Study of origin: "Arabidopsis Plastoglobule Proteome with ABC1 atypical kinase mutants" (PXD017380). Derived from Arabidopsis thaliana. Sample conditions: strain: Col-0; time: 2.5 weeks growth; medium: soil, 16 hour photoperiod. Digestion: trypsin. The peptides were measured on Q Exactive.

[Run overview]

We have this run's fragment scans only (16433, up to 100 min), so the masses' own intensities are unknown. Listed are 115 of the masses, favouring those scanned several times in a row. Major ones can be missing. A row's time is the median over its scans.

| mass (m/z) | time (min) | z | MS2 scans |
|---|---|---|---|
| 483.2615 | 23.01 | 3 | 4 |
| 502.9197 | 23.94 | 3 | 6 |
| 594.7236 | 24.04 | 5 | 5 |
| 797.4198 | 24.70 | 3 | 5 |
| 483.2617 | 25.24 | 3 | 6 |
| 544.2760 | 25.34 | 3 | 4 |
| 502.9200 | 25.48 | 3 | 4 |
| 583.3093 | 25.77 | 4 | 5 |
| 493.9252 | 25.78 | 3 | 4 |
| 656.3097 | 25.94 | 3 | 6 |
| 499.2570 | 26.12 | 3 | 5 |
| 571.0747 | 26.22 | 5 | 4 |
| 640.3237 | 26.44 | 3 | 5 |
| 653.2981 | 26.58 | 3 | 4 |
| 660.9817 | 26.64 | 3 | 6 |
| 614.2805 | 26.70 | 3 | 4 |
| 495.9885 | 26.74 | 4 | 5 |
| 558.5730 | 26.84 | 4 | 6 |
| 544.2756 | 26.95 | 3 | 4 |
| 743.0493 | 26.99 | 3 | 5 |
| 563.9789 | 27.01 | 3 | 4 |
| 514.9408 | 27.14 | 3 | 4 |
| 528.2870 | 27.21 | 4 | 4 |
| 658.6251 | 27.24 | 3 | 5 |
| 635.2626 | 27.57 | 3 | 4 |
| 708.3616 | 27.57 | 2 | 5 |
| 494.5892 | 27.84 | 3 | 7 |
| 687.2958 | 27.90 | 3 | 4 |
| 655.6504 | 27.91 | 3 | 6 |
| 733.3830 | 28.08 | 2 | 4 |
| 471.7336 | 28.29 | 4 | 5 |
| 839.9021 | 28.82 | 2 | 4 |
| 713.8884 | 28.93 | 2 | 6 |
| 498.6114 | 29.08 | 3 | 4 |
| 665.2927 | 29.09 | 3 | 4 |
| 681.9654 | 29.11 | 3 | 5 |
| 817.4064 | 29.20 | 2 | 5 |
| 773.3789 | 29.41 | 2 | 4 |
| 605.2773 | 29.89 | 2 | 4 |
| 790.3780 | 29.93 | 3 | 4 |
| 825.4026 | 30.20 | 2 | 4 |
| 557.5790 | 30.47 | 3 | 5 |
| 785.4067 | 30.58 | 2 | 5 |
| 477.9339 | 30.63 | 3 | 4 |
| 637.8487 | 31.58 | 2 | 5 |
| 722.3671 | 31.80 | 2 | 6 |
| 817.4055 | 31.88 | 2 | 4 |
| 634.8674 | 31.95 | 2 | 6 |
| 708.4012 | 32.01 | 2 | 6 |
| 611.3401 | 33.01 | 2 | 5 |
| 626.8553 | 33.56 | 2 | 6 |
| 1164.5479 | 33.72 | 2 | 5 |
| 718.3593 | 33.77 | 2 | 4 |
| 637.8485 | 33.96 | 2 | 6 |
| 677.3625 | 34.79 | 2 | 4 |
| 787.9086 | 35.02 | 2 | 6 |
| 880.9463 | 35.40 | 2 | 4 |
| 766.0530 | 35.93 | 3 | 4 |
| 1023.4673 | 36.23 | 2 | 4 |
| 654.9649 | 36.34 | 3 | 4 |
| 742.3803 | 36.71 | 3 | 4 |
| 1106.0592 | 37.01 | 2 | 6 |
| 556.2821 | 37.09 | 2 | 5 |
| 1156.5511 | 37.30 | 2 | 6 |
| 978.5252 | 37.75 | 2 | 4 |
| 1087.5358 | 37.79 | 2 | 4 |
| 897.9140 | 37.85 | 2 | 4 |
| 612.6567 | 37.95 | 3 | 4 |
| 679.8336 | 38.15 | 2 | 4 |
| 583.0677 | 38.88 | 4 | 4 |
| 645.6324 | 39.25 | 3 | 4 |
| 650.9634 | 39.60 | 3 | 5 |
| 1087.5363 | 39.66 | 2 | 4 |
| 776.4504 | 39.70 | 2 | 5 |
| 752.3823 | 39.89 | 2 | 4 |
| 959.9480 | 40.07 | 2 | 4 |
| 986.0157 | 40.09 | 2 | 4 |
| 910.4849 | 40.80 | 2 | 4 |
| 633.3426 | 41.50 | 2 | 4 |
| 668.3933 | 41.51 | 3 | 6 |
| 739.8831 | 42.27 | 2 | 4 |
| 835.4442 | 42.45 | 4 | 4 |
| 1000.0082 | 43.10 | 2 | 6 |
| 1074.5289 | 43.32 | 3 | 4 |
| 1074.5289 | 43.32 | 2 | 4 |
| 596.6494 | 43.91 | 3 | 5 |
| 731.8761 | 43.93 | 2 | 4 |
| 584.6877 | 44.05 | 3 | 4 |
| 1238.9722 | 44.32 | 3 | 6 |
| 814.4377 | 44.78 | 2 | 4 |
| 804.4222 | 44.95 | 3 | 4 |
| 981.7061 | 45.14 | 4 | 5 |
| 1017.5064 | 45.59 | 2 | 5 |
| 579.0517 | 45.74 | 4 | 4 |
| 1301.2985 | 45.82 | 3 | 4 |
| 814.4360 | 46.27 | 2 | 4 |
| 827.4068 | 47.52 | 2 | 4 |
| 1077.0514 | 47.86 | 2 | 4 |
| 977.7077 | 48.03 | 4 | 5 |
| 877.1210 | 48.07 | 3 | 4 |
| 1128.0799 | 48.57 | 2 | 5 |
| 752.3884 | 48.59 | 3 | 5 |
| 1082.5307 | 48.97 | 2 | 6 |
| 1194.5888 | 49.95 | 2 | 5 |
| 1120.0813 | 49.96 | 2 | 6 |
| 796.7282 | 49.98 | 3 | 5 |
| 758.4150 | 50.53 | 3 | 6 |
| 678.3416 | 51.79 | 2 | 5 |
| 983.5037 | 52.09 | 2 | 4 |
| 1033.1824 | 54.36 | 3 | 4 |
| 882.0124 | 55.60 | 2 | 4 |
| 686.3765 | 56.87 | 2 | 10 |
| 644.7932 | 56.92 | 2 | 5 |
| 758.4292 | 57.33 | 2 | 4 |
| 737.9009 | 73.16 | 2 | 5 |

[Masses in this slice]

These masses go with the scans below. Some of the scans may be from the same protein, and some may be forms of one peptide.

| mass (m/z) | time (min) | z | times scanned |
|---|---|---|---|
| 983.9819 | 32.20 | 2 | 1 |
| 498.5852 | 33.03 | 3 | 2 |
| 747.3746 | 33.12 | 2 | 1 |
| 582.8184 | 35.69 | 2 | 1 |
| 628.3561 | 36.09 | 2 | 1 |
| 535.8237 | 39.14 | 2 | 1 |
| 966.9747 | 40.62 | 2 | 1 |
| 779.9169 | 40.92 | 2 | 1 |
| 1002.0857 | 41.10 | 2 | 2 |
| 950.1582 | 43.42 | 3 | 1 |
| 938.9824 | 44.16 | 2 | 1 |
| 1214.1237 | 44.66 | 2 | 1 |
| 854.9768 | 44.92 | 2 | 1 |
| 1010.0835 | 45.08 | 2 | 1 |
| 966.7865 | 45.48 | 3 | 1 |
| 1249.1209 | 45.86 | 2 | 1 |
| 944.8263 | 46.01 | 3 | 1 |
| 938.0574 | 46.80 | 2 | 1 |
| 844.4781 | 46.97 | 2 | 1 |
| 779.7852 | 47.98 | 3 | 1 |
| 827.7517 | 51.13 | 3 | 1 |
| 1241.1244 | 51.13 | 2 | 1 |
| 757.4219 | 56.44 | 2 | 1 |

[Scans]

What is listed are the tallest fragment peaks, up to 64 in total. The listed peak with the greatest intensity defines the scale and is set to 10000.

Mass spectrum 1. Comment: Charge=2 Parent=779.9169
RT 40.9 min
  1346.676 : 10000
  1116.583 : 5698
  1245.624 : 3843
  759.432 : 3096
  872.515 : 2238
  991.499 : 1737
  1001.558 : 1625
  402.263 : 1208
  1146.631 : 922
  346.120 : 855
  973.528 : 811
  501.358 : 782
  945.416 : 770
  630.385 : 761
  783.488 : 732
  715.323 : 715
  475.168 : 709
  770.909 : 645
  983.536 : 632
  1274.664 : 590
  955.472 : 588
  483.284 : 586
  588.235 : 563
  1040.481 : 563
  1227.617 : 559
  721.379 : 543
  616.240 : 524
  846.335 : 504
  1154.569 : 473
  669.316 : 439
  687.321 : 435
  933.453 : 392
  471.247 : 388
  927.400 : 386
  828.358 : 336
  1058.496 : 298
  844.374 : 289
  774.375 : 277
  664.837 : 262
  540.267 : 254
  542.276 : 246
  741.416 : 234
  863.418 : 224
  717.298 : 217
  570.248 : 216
Explained peaks: 630.39 is y6; 759.43 is y7; 872.52 is y8; 1001.56 is y9; 1116.58 is y10; 1245.62 is y11; 1346.68 is y12; 687.32 is b6; 1058.50 is b9; 741.42 is y7-H2O; 1227.62 is y11-H2O; 664.84 is y12-H2O²⁺; 721.38 is y13-H2O²⁺; 540.27 is b5-H2O; 669.32 is b6-H2O; 1040.48 is b9-H2O; 770.91 is prec-H2O²⁺; 471.25 is internal-IEEV; 475.17 is internal-TEDE
Candidate peptides:
#1 VLTEDEIEEVIAAK (99%)
Source protein: Lycopene beta/epsilon cyclase protein (LCYB, Q0WVA1)

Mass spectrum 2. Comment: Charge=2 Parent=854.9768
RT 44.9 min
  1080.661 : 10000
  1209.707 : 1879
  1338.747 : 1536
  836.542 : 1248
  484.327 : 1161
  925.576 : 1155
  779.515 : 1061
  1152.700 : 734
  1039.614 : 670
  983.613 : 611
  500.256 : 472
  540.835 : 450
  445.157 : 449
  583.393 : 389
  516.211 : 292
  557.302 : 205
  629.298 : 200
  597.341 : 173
Explained peaks: 484.33 is y4; 583.39 is y5; 779.52 is y7; 836.54 is y8; 983.61 is y9; 1080.66 is y10; 540.84 is y10²⁺; 1209.71 is y11; 1338.75 is y12; 500.26 is b4; 629.30 is b5; 516.21 is internal-AWEE; 597.34 is internal-PFGPVV
Candidate peptides:
#1 IAWEEPFGPVVPVLR (99%)
Source protein: NADP-dependent glyceraldehyde-3-phosphate dehydrogenase (ALDH11A3, Q1WIQ6)

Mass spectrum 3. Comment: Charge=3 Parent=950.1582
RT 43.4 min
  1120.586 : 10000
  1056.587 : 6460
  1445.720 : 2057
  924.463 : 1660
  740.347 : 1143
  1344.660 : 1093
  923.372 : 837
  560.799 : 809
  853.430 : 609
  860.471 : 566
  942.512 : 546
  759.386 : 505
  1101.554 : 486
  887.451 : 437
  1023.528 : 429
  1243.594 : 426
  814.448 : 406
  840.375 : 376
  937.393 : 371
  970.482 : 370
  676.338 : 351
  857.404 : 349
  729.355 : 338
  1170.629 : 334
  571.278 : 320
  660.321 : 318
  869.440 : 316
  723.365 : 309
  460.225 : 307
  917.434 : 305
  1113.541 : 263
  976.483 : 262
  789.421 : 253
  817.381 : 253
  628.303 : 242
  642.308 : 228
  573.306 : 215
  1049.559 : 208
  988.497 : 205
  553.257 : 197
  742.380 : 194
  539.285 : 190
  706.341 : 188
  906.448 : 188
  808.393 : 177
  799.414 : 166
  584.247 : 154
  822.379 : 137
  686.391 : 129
Explained peaks: 584.25 is y4; 740.35 is y6; 853.43 is y7; 924.46 is y8; 1023.53 is y9; 1120.59 is y10; 560.80 is y10²⁺; 660.32 is b7; 759.39 is b8; 887.45 is b9; 988.50 is b10; 906.45 is y8-H2O; 1056.59 is y10-CH4SO; 814.45 is y15-H2O²⁺; 571.28 is b6-H2O; 642.31 is b7-H2O; 869.44 is b9-H2O; 970.48 is b10-H2O
Candidate peptides:
#1 TTGLTDAVQTGTGQLNGIPVALGVM(+15.99)DFR (90%)
Source protein: Acetyl-coenzyme A carboxylase carboxyl transferase subunit beta, chloroplastic (accD, P56765)

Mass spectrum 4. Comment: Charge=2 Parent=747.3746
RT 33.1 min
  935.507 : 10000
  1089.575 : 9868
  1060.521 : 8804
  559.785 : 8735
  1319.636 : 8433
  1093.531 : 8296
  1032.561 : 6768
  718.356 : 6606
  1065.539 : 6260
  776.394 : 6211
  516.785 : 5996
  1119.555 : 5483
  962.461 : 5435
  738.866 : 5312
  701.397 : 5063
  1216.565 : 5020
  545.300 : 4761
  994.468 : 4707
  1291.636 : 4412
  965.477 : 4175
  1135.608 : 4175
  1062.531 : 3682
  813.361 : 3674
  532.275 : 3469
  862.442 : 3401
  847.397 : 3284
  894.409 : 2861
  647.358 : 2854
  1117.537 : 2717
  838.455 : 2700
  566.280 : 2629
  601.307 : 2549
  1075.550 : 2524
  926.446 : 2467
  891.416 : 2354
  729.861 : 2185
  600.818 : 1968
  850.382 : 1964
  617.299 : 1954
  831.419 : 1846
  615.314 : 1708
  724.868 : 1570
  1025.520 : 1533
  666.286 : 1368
Explained peaks: 647.36 is y5; 776.39 is y6; 891.42 is y7; 962.46 is y8; 559.79 is y9²⁺; 617.30 is y10²⁺; 718.36 is b6; 847.40 is b7; 994.47 is b8; 1093.53 is b9; 1319.64 is b11; 1216.57 is y10-NH3; 1065.54 is a9; 1291.64 is a11; 738.87 is prec-NH3²⁺
Candidate peptides:
#1 IFDRADEFVPER (99%)
Source protein: Allene oxide synthase, chloroplastic (CYP74A, Q96242)

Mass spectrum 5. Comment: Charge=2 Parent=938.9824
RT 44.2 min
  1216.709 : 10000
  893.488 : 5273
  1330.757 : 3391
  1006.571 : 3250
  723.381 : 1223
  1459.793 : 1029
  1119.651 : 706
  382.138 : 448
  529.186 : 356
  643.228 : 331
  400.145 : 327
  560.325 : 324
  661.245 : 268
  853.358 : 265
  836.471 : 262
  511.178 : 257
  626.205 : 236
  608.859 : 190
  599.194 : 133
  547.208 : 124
Explained peaks: 723.38 is y6; 836.47 is y7; 893.49 is y8; 1006.57 is y9; 1119.65 is y10; 1216.71 is y11; 608.86 is y11²⁺; 1330.76 is y12; 1459.79 is y13; 547.21 is b5; 661.25 is b6; 400.15 is b4-H2O; 529.19 is b5-H2O; 643.23 is b6-H2O
Candidate peptides:
#1 ESNSENPIIGIYNSLAR (90%)
Source protein: Nascent polypeptide-associated complex subunit beta (AT9943_LOCUS1548, A0A7G2DUG9)

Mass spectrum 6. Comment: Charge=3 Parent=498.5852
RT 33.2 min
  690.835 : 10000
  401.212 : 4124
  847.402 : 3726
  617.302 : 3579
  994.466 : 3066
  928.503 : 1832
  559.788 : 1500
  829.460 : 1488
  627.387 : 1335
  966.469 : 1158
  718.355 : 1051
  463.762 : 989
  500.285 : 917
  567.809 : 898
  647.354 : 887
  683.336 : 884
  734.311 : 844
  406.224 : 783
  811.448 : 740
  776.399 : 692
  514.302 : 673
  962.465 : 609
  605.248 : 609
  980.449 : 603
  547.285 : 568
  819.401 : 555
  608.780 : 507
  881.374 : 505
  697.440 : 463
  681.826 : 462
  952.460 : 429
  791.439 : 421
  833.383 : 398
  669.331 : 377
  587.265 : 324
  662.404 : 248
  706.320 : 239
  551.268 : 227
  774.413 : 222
The same neutral mass as scan 4, at another charge and at about the same time. Shared peaks include scan 4's b6, b7, b8, y5, y6, y8, y9²⁺ and y10²⁺.
Explained peaks: 401.21 is y3; 500.29 is y4; 647.35 is y5; 776.40 is y6; 962.47 is y8; 559.79 is y9²⁺; 617.30 is y10²⁺; 690.84 is y11²⁺; 718.36 is b6; 847.40 is b7; 994.47 is b8; 551.27 is y9-NH3²⁺; 608.78 is y10-NH3²⁺; 681.83 is y11-H2O²⁺; 819.40 is a7; 966.47 is a8
Candidate peptides:
#1 IFDRADEFVPER (99%)
Source protein: Allene oxide synthase, chloroplastic (CYP74A, Q96242)

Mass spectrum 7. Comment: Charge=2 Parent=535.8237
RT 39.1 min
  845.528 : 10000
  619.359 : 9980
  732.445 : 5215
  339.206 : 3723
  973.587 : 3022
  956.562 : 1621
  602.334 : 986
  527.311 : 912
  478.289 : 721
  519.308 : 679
Explained peaks: 619.36 is y5; 732.45 is y6; 845.53 is y7; 973.59 is y8; 339.21 is b3; 602.33 is y5-NH3; 956.56 is y8-NH3; 478.29 is y8-H2O²⁺; 527.31 is prec-NH3²⁺
Candidate peptides:
#1 PQIIPSIFR (99%)
Source protein: Lycopene beta/epsilon cyclase protein (LCYB, Q0WVA1)

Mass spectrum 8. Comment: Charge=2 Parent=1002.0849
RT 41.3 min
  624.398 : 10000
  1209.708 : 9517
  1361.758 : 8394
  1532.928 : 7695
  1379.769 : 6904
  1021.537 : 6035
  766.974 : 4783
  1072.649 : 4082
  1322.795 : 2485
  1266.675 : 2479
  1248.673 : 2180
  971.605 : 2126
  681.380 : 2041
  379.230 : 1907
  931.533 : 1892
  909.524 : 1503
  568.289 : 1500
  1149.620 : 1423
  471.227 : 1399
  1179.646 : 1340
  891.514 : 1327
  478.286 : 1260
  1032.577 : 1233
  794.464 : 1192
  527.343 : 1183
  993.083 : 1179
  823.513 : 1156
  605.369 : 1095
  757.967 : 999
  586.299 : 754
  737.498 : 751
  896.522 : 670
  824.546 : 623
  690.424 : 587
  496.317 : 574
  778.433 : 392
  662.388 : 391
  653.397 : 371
Explained peaks: 737.50 is y7; 971.61 is y9; 1072.65 is y10; 1209.71 is y11; 1322.80 is y12; 1532.93 is y14; 766.97 is y14²⁺; 681.38 is b6; 794.46 is b7; 931.53 is b8; 1032.58 is b9; 1179.65 is b10; 1266.68 is b11; 1379.77 is b12; 653.40 is y12-NH3²⁺; 757.97 is y14-H2O²⁺; 1248.67 is b11-H2O; 1361.76 is b12-H2O; 778.43 is b14-H2O²⁺; 993.08 is prec-H2O²⁺
Candidate peptides:
#1 VIEEPLIHTFSLPPALVK (99%)
Source protein: Allene oxide synthase, chloroplastic (CYP74A, Q96242)

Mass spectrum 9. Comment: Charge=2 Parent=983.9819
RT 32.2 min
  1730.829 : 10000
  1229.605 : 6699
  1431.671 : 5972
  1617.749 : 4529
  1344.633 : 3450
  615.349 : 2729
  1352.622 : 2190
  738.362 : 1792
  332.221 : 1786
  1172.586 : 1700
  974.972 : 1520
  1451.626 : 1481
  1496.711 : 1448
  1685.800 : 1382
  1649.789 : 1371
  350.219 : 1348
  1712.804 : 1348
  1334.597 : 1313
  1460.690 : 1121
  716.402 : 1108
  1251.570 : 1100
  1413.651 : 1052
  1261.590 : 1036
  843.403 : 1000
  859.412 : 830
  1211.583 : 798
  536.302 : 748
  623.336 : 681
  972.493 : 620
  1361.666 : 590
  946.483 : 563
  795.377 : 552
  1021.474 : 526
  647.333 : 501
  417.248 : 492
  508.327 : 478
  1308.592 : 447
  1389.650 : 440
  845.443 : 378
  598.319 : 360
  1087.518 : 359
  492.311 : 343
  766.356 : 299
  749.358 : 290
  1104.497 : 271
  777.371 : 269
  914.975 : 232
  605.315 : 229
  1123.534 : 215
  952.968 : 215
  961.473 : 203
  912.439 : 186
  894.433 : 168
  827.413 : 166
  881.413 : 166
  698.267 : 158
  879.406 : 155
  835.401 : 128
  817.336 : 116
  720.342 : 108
Explained peaks: 417.25 is y4; 615.35 is y6; 716.40 is y7; 845.44 is y8; 946.48 is y9; 1172.59 is y11; 1229.61 is y12; 1344.63 is y13; 1431.67 is y14; 1617.75 is y15; 1730.83 is y16; 350.22 is b3; 536.30 is b4; 623.34 is b5; 738.36 is b6; 795.38 is b7; 1021.47 is b9; 1251.57 is b11; 1352.62 is b12; 1649.79 is b15; 598.32 is y6-NH3; 1211.58 is y12-H2O; 1413.65 is y14-H2O; 1712.80 is y16-H2O; 605.32 is b5-H2O; 720.34 is b6-H2O; 777.37 is b7-H2O; 1334.60 is b12-H2O; 974.97 is prec-H2O²⁺
Candidate peptides:
#1 HVLWSN(+0.98)GPETETPTVGNK (99%)
Source protein: Allene oxide synthase, chloroplastic (CYP74A, Q96242)

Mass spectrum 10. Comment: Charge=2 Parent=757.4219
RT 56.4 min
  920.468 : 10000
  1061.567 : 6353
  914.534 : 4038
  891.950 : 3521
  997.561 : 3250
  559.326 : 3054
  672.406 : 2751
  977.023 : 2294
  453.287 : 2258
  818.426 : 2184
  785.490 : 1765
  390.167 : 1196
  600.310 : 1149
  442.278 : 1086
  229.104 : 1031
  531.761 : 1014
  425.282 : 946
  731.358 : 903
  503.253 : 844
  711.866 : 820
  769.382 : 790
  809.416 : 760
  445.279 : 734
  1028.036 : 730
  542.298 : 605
Explained peaks: none made
Candidate peptides: none found

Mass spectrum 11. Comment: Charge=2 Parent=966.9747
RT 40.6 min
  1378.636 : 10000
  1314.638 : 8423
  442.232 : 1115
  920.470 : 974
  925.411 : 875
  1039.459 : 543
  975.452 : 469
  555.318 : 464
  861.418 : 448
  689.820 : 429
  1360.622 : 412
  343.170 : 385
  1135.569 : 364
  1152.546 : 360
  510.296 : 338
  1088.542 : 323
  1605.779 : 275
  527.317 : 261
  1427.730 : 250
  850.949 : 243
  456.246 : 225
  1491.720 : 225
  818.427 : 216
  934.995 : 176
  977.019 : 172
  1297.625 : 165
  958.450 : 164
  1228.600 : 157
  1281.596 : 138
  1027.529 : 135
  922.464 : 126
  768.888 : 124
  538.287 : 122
Explained peaks: 925.41 is y7; 1039.46 is y8; 1152.55 is y9; 1281.60 is y10; 1378.64 is y11; 689.82 is y11²⁺; 1491.72 is y12; 1605.78 is y13; 442.23 is b4; 555.32 is b5; 861.42 is y7-CH4SO; 1088.54 is y9-CH4SO; 1314.64 is y11-CH4SO; 1360.62 is y11-H2O; 1427.73 is y12-CH4SO; 538.29 is b5-NH3; 958.45 is prec-NH3²⁺; 456.25 is internal-DINI
Candidate peptides:
#1 VDINIPELNPEM(+15.99)DVYR (90%)
Source protein: Adenylate kinase 5, chloroplastic (At5g35170, Q8VYL1)

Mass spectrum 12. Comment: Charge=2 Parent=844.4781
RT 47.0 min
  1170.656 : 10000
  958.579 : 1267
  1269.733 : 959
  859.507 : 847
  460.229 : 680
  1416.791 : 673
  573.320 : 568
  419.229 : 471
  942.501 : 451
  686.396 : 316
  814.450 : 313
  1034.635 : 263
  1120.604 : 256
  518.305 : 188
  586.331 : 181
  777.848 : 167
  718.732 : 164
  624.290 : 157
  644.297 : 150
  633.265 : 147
Explained peaks: 859.51 is y7; 958.58 is y8; 1170.66 is y10; 1269.73 is y11; 1416.79 is y12; 419.23 is b4; 518.31 is b5
Candidate peptides:
#1 SALFVPDVPFEVLVR (90%)
Source protein: Dynamin-related protein 3A (DRP3A, Q8S944) (or a close relative)

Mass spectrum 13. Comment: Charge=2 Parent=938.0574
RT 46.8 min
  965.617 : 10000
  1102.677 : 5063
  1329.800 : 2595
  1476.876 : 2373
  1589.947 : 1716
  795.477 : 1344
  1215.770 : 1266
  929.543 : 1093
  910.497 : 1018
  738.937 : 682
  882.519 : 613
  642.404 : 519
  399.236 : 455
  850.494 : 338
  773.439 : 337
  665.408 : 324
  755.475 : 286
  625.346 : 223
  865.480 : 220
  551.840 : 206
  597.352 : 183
Explained peaks: 642.40 is y6; 755.48 is y7; 965.62 is y9; 1102.68 is y10; 551.84 is y10²⁺; 1215.77 is y11; 1329.80 is y12; 665.41 is y12²⁺; 1476.88 is y13; 738.94 is y13²⁺; 1589.95 is y14; 795.48 is y14²⁺; 399.24 is b3; 773.44 is b6; 910.50 is b7; 929.54 is prec-NH3²⁺
Candidate peptides:
#1 WVLFNLHPLLSIGLPR (99%)
Source protein: Allene oxide synthase, chloroplastic (CYP74A, Q96242)

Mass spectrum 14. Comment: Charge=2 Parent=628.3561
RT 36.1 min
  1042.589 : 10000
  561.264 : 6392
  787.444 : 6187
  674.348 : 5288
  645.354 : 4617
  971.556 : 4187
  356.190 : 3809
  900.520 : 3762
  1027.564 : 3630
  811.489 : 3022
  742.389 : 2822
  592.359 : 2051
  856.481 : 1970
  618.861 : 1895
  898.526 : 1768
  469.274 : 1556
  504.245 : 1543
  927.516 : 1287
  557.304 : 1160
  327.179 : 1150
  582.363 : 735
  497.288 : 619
Explained peaks: 504.25 is y6; 561.26 is y7; 674.35 is y8; 787.44 is y9; 900.52 is y10; 971.56 is y11; 1042.59 is y12; 356.19 is b4; 469.27 is b5; 582.36 is b6
Candidate peptides:
#1 NVAAIILGGGDGAK (99%)
Source protein: Glucose-1-phosphate adenylyltransferase large subunit 3, chloroplastic (APL3, P55231)

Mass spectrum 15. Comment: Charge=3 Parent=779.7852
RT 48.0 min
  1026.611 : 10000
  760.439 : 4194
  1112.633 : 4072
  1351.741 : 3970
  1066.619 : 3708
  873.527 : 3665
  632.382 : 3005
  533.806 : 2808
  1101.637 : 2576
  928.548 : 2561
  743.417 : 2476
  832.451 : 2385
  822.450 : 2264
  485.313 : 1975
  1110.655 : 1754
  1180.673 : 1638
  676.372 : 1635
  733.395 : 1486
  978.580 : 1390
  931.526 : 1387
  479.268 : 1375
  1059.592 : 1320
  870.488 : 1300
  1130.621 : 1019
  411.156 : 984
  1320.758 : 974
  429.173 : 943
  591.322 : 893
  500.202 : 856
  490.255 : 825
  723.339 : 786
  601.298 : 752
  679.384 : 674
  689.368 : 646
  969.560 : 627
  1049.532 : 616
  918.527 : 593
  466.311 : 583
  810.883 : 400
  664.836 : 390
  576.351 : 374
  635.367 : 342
Explained peaks: 485.31 is y5; 632.38 is y6; 760.44 is y7; 873.53 is y8; 1101.64 is y10; 928.55 is y16²⁺; 1026.61 is y18²⁺; 1112.63 is y20²⁺; 1351.74 is b12; 676.37 is b12²⁺; 743.42 is y7-NH3; 969.56 is y17-NH3²⁺; 601.30 is internal-PFLQD
Candidate peptides:
#1 LGDPVLRPFLQDIIQFGPLAK (90%)
Source protein: Lycopene beta/epsilon cyclase protein (LCYB, Q0WVA1)

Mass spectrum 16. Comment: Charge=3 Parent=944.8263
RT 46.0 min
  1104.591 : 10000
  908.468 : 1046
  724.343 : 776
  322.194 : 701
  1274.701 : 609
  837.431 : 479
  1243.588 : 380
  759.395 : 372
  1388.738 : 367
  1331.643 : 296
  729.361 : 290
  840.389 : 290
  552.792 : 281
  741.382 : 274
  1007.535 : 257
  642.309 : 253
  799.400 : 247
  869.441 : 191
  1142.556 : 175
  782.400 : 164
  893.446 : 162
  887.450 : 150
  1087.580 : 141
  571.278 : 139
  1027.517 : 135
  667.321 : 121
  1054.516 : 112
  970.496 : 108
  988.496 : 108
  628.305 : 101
Relative to scan 3, the neutral mass is about 16.00 Da lighter. Shared peaks include that scan's b8, b9 and b10. Shifted by that mass: scan 3's y6 to 724.34, y7 to 837.43, y8 to 908.47, y9 to 1007.54, y10 to 1104.59.
Explained peaks: 322.19 is y2; 667.32 is y5; 724.34 is y6; 837.43 is y7; 908.47 is y8; 1007.54 is y9; 1104.59 is y10; 552.79 is y10²⁺; 1274.70 is y12; 1388.74 is y13; 759.40 is b8; 887.45 is b9; 988.50 is b10; 1331.64 is b14; 571.28 is b6-H2O; 642.31 is b7-H2O; 741.38 is b8-H2O; 869.44 is b9-H2O; 970.50 is b10-H2O; 1027.52 is b11-H2O
Candidate peptides:
#1 TTGLTDAVQTGTGQLNGIPVALGVMDFR (90%)
Source protein: Acetyl-coenzyme A carboxylase carboxyl transferase subunit beta, chloroplastic (accD, P56765)

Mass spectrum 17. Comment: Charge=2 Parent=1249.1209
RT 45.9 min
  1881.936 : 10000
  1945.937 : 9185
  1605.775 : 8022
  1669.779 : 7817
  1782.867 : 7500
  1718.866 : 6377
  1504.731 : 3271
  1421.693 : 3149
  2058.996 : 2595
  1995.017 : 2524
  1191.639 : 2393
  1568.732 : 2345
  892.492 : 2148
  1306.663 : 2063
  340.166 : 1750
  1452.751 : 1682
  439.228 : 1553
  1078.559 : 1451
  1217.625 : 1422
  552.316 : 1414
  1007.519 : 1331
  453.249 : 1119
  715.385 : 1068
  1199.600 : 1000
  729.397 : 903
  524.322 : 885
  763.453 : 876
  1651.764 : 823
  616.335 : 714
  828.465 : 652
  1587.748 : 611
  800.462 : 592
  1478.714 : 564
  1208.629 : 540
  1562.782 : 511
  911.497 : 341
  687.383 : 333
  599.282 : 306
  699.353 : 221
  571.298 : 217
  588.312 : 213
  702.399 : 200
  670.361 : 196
Explained peaks: 763.45 is y7; 892.49 is y8; 1007.52 is y9; 1078.56 is y10; 1191.64 is y11; 1306.66 is y12; 1421.69 is y13; 1568.73 is y14; 1669.78 is y15; 1782.87 is y16; 1945.94 is y17; 2059.00 is y18; 1199.60 is y21²⁺; 439.23 is b4; 552.32 is b5; 715.39 is b6; 828.47 is b7; 1605.78 is b14; 1504.73 is y14-CH4SO; 1651.76 is y15-H2O; 1718.87 is y16-CH4SO; 1881.94 is y17-CH4SO; 1995.02 is y18-CH4SO; 911.50 is b8-H2O; 1587.75 is b14-H2O; 524.32 is a5; 687.38 is a6; 453.25 is internal-PNQL; 729.40 is internal-PNQLYL
Candidate peptides:
#1 VPNQLYLTM(+15.99)DDLADEFGIGTLR (99%)
Source protein: Assimilatory sulfite reductase (ferredoxin), chloroplastic (SIR, Q9LZ66)

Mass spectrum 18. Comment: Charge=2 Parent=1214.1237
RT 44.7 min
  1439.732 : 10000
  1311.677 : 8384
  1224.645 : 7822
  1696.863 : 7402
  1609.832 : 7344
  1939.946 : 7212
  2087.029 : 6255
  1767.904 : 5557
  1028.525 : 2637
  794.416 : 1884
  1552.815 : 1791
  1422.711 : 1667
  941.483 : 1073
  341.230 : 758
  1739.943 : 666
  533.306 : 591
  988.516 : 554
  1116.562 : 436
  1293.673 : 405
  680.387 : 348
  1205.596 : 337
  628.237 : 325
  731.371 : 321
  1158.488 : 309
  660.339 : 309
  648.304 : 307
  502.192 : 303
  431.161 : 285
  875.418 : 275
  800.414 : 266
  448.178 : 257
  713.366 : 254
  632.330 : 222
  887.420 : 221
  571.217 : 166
Explained peaks: 533.31 is y5; 794.42 is y8; 941.48 is y9; 1028.53 is y10; 1224.65 is y12; 1311.68 is y13; 1439.73 is y14; 1552.82 is y15; 1609.83 is y16; 1696.86 is y17; 1767.90 is y18; 1939.95 is y20; 2087.03 is y21; 660.34 is b6; 731.37 is b7; 875.42 is b9; 988.52 is b10; 1116.56 is b11; 1293.67 is y13-H2O; 1422.71 is y14-NH3; 713.37 is b7-H2O; 1205.60 is prec-NH3²⁺
Candidate peptides:
#1 VLQFGDASGIQSPVSFGGFGSLTR (99%)
Source protein: Lycopene beta/epsilon cyclase protein (LCYB, Q0WVA1)

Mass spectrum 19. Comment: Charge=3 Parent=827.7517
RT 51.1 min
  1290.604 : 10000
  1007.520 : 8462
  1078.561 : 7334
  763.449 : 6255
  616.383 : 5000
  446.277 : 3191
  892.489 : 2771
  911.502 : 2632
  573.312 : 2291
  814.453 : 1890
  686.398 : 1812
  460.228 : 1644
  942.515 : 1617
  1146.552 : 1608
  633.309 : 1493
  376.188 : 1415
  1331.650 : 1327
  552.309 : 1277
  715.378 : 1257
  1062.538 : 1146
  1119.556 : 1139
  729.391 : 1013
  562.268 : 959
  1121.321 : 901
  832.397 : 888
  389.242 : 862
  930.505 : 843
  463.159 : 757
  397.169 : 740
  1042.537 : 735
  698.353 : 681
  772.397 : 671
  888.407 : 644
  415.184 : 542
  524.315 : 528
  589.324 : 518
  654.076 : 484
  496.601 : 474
Relative to scan 17, this peptide measures about 15.99 Da lighter. Recurring here: scan 17's b5, b6, y7, y8, y9 and y10.
Explained peaks: 446.28 is y4; 616.38 is y6; 763.45 is y7; 892.49 is y8; 1007.52 is y9; 1078.56 is y10; 552.31 is b5; 715.38 is b6; 1290.60 is b11; 698.35 is b6-NH3; 911.50 is b8-H2O; 1042.54 is b9-H2O; 415.18 is internal-DDLA; 729.39 is internal-PNQLYL
Candidate peptides:
#1 VPNQLYLTMDDLADEFGIGTLR (90%)
Source protein: Assimilatory sulfite reductase (ferredoxin), chloroplastic (SIR, Q9LZ66)

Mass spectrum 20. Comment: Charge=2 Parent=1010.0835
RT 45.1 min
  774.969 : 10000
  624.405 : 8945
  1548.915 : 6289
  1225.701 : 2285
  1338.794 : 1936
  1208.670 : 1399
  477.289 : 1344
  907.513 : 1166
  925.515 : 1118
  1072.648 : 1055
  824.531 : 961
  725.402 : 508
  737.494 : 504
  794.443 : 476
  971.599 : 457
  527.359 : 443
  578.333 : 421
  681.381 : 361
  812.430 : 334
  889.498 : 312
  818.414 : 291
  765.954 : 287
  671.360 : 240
Relative to scan 8, this peptide measures about 16.00 Da heavier. Recurring here: scan 8's b6, y7, y9 and y10. Shifted by that mass, divided by the ion's charge: that scan's y11 to 1225.70, y12 to 1338.79, y14 to 1548.92, y14²⁺ to 774.97.
Explained peaks: 527.36 is y5; 624.41 is y6; 737.49 is y7; 824.53 is y8; 971.60 is y9; 1072.65 is y10; 1225.70 is y11; 1338.79 is y12; 1548.92 is y14; 774.97 is y14²⁺; 681.38 is b6; 477.29 is y9-H2O²⁺; 1208.67 is y11-NH3; 765.95 is y14-H2O²⁺; 578.33 is internal-PLIH(+15.99)T; 725.40 is internal-PLIH(+15.99)TF
Candidate peptides:
#1 VIEEPLIH(+15.99)TFSLPPALVK (90%)
Source protein: Allene oxide synthase, chloroplastic (CYP74A, Q96242)

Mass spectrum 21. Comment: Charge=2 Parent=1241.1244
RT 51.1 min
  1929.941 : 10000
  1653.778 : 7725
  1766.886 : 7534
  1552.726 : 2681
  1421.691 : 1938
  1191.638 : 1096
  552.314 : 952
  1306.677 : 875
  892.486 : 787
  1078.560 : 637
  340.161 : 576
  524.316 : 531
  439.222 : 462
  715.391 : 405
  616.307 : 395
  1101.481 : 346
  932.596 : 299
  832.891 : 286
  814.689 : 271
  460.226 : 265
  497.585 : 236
Same neutral mass as scan 19, in a different charge state and at about the same time. Recurring here: that scan's b5, b6, y8 and y10.
Explained peaks: 892.49 is y8; 1078.56 is y10; 1191.64 is y11; 1306.68 is y12; 1421.69 is y13; 1552.73 is y14; 1653.78 is y15; 1766.89 is y16; 1929.94 is y17; 439.22 is b4; 552.31 is b5; 715.39 is b6; 524.32 is a5; 340.16 is internal-PNQ; 616.31 is internal-PNQLY
Candidate peptides:
#1 VPNQLYLTMDDLADEFGIGTLR (90%)
Source protein: Assimilatory sulfite reductase (ferredoxin), chloroplastic (SIR, Q9LZ66)

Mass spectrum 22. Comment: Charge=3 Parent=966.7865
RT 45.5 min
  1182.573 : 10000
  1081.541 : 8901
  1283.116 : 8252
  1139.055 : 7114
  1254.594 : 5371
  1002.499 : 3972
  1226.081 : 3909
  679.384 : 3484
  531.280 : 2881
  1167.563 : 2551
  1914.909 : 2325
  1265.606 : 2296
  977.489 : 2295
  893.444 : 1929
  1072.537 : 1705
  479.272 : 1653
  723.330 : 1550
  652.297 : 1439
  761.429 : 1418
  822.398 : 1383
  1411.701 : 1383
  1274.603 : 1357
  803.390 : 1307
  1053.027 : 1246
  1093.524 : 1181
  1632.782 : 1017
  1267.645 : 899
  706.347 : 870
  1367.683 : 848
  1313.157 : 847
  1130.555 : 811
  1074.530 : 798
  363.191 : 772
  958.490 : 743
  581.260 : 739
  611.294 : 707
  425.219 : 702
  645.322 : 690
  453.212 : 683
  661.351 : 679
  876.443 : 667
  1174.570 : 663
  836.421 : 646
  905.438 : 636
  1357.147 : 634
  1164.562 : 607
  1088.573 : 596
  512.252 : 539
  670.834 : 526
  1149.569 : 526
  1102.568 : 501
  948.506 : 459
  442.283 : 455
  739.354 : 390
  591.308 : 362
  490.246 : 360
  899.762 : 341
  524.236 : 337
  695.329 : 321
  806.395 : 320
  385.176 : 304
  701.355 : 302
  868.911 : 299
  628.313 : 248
Explained peaks: 363.19 is y3; 531.28 is y5; 645.32 is y6; 803.39 is y8; 670.83 is y12²⁺; 1411.70 is y13; 706.35 is y13²⁺; 836.42 is y15²⁺; 893.44 is y16²⁺; 1002.50 is y18²⁺; 1053.03 is y19²⁺; 1081.54 is y20²⁺; 1139.06 is y21²⁺; 1182.57 is y22²⁺; 1226.08 is y23²⁺; 1254.59 is y24²⁺; 1283.12 is y25²⁺; 1072.54 is y20-H2O²⁺; 1130.56 is y21-NH3²⁺; 1274.60 is y25-NH3²⁺; 1914.91 is b19-H2O
Candidate peptides:
#1 ADFGGSSDGTAFNFLARAFYGTNPADTK (99%)
Source protein: Allene oxide synthase, chloroplastic (CYP74A, Q96242)

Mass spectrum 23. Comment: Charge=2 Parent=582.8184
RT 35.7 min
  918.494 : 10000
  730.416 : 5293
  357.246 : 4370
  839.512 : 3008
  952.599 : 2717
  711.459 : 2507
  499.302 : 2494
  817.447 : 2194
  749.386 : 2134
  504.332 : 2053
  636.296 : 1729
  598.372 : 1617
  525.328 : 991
Explained peaks: 357.25 is y3; 730.42 is y6; 817.45 is y7; 918.49 is y8
Candidate peptides:
#1 FVTSPEFPLK (90%)
Source protein: Serine hydroxymethyltransferase 3, chloroplastic (SHM3, Q94JQ3)

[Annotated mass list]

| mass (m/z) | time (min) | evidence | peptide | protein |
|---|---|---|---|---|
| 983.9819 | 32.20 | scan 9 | HVLWSN(+0.98)GPETETPTVGNK | CYP74A |
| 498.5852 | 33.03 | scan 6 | IFDRADEFVPER | CYP74A |
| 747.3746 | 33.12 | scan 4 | IFDRADEFVPER | CYP74A |
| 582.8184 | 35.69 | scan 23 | FVTSPEFPLK | SHM3 |
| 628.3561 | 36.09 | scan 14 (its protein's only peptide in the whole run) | NVAAIILGGGDGAK | APL3 (rests on one peptide) |
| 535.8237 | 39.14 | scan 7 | PQIIPSIFR | LCYB |
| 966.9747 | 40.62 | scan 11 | VDINIPELNPEM(+15.99)DVYR | At5g35170 |
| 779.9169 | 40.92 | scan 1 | VLTEDEIEEVIAAK | LCYB |
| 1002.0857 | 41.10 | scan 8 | VIEEPLIHTFSLPPALVK | CYP74A |
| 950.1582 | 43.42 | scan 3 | TTGLTDAVQTGTGQLNGIPVALGVM(+15.99)DFR | accD |
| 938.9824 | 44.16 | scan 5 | ESNSENPIIGIYNSLAR | Nascent polypeptide-associated complex subunit beta (A0A7G2DUG9) |
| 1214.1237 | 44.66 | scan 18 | VLQFGDASGIQSPVSFGGFGSLTR | LCYB |
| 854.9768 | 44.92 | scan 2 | IAWEEPFGPVVPVLR | ALDH11A3 |
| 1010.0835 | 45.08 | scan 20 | VIEEPLIH(+15.99)TFSLPPALVK | CYP74A |
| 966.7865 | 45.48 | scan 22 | ADFGGSSDGTAFNFLARAFYGTNPADTK | CYP74A |
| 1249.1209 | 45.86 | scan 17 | VPNQLYLTM(+15.99)DDLADEFGIGTLR | SIR |
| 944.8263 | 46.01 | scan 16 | TTGLTDAVQTGTGQLNGIPVALGVMDFR | accD |
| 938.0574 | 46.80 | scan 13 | WVLFNLHPLLSIGLPR | CYP74A |
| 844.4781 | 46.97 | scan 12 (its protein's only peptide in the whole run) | SALFVPDVPFEVLVR | DRP3A (or a close relative) (rests on one peptide) |
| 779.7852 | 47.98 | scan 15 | LGDPVLRPFLQDIIQFGPLAK | LCYB |
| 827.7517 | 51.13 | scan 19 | VPNQLYLTMDDLADEFGIGTLR | SIR |
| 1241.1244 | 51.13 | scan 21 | VPNQLYLTMDDLADEFGIGTLR | SIR |
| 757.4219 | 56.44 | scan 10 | unknown | - |

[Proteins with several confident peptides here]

- Scans 1, 7, 15 and 18: 4 peptides of Lycopene beta/epsilon cyclase protein (LCYB, Q0WVA1). These scans cover residues 166-179, 391-414, 484-504 and 514-522 of its 585 residues.
- Scans 4, 6, 8, 9, 13, 20 and 22: 5 peptides of Allene oxide synthase, chloroplastic (CYP74A, Q96242). These scans cover residues 207-234, 246-279, 429-440 and 452-469 of its 518 residues.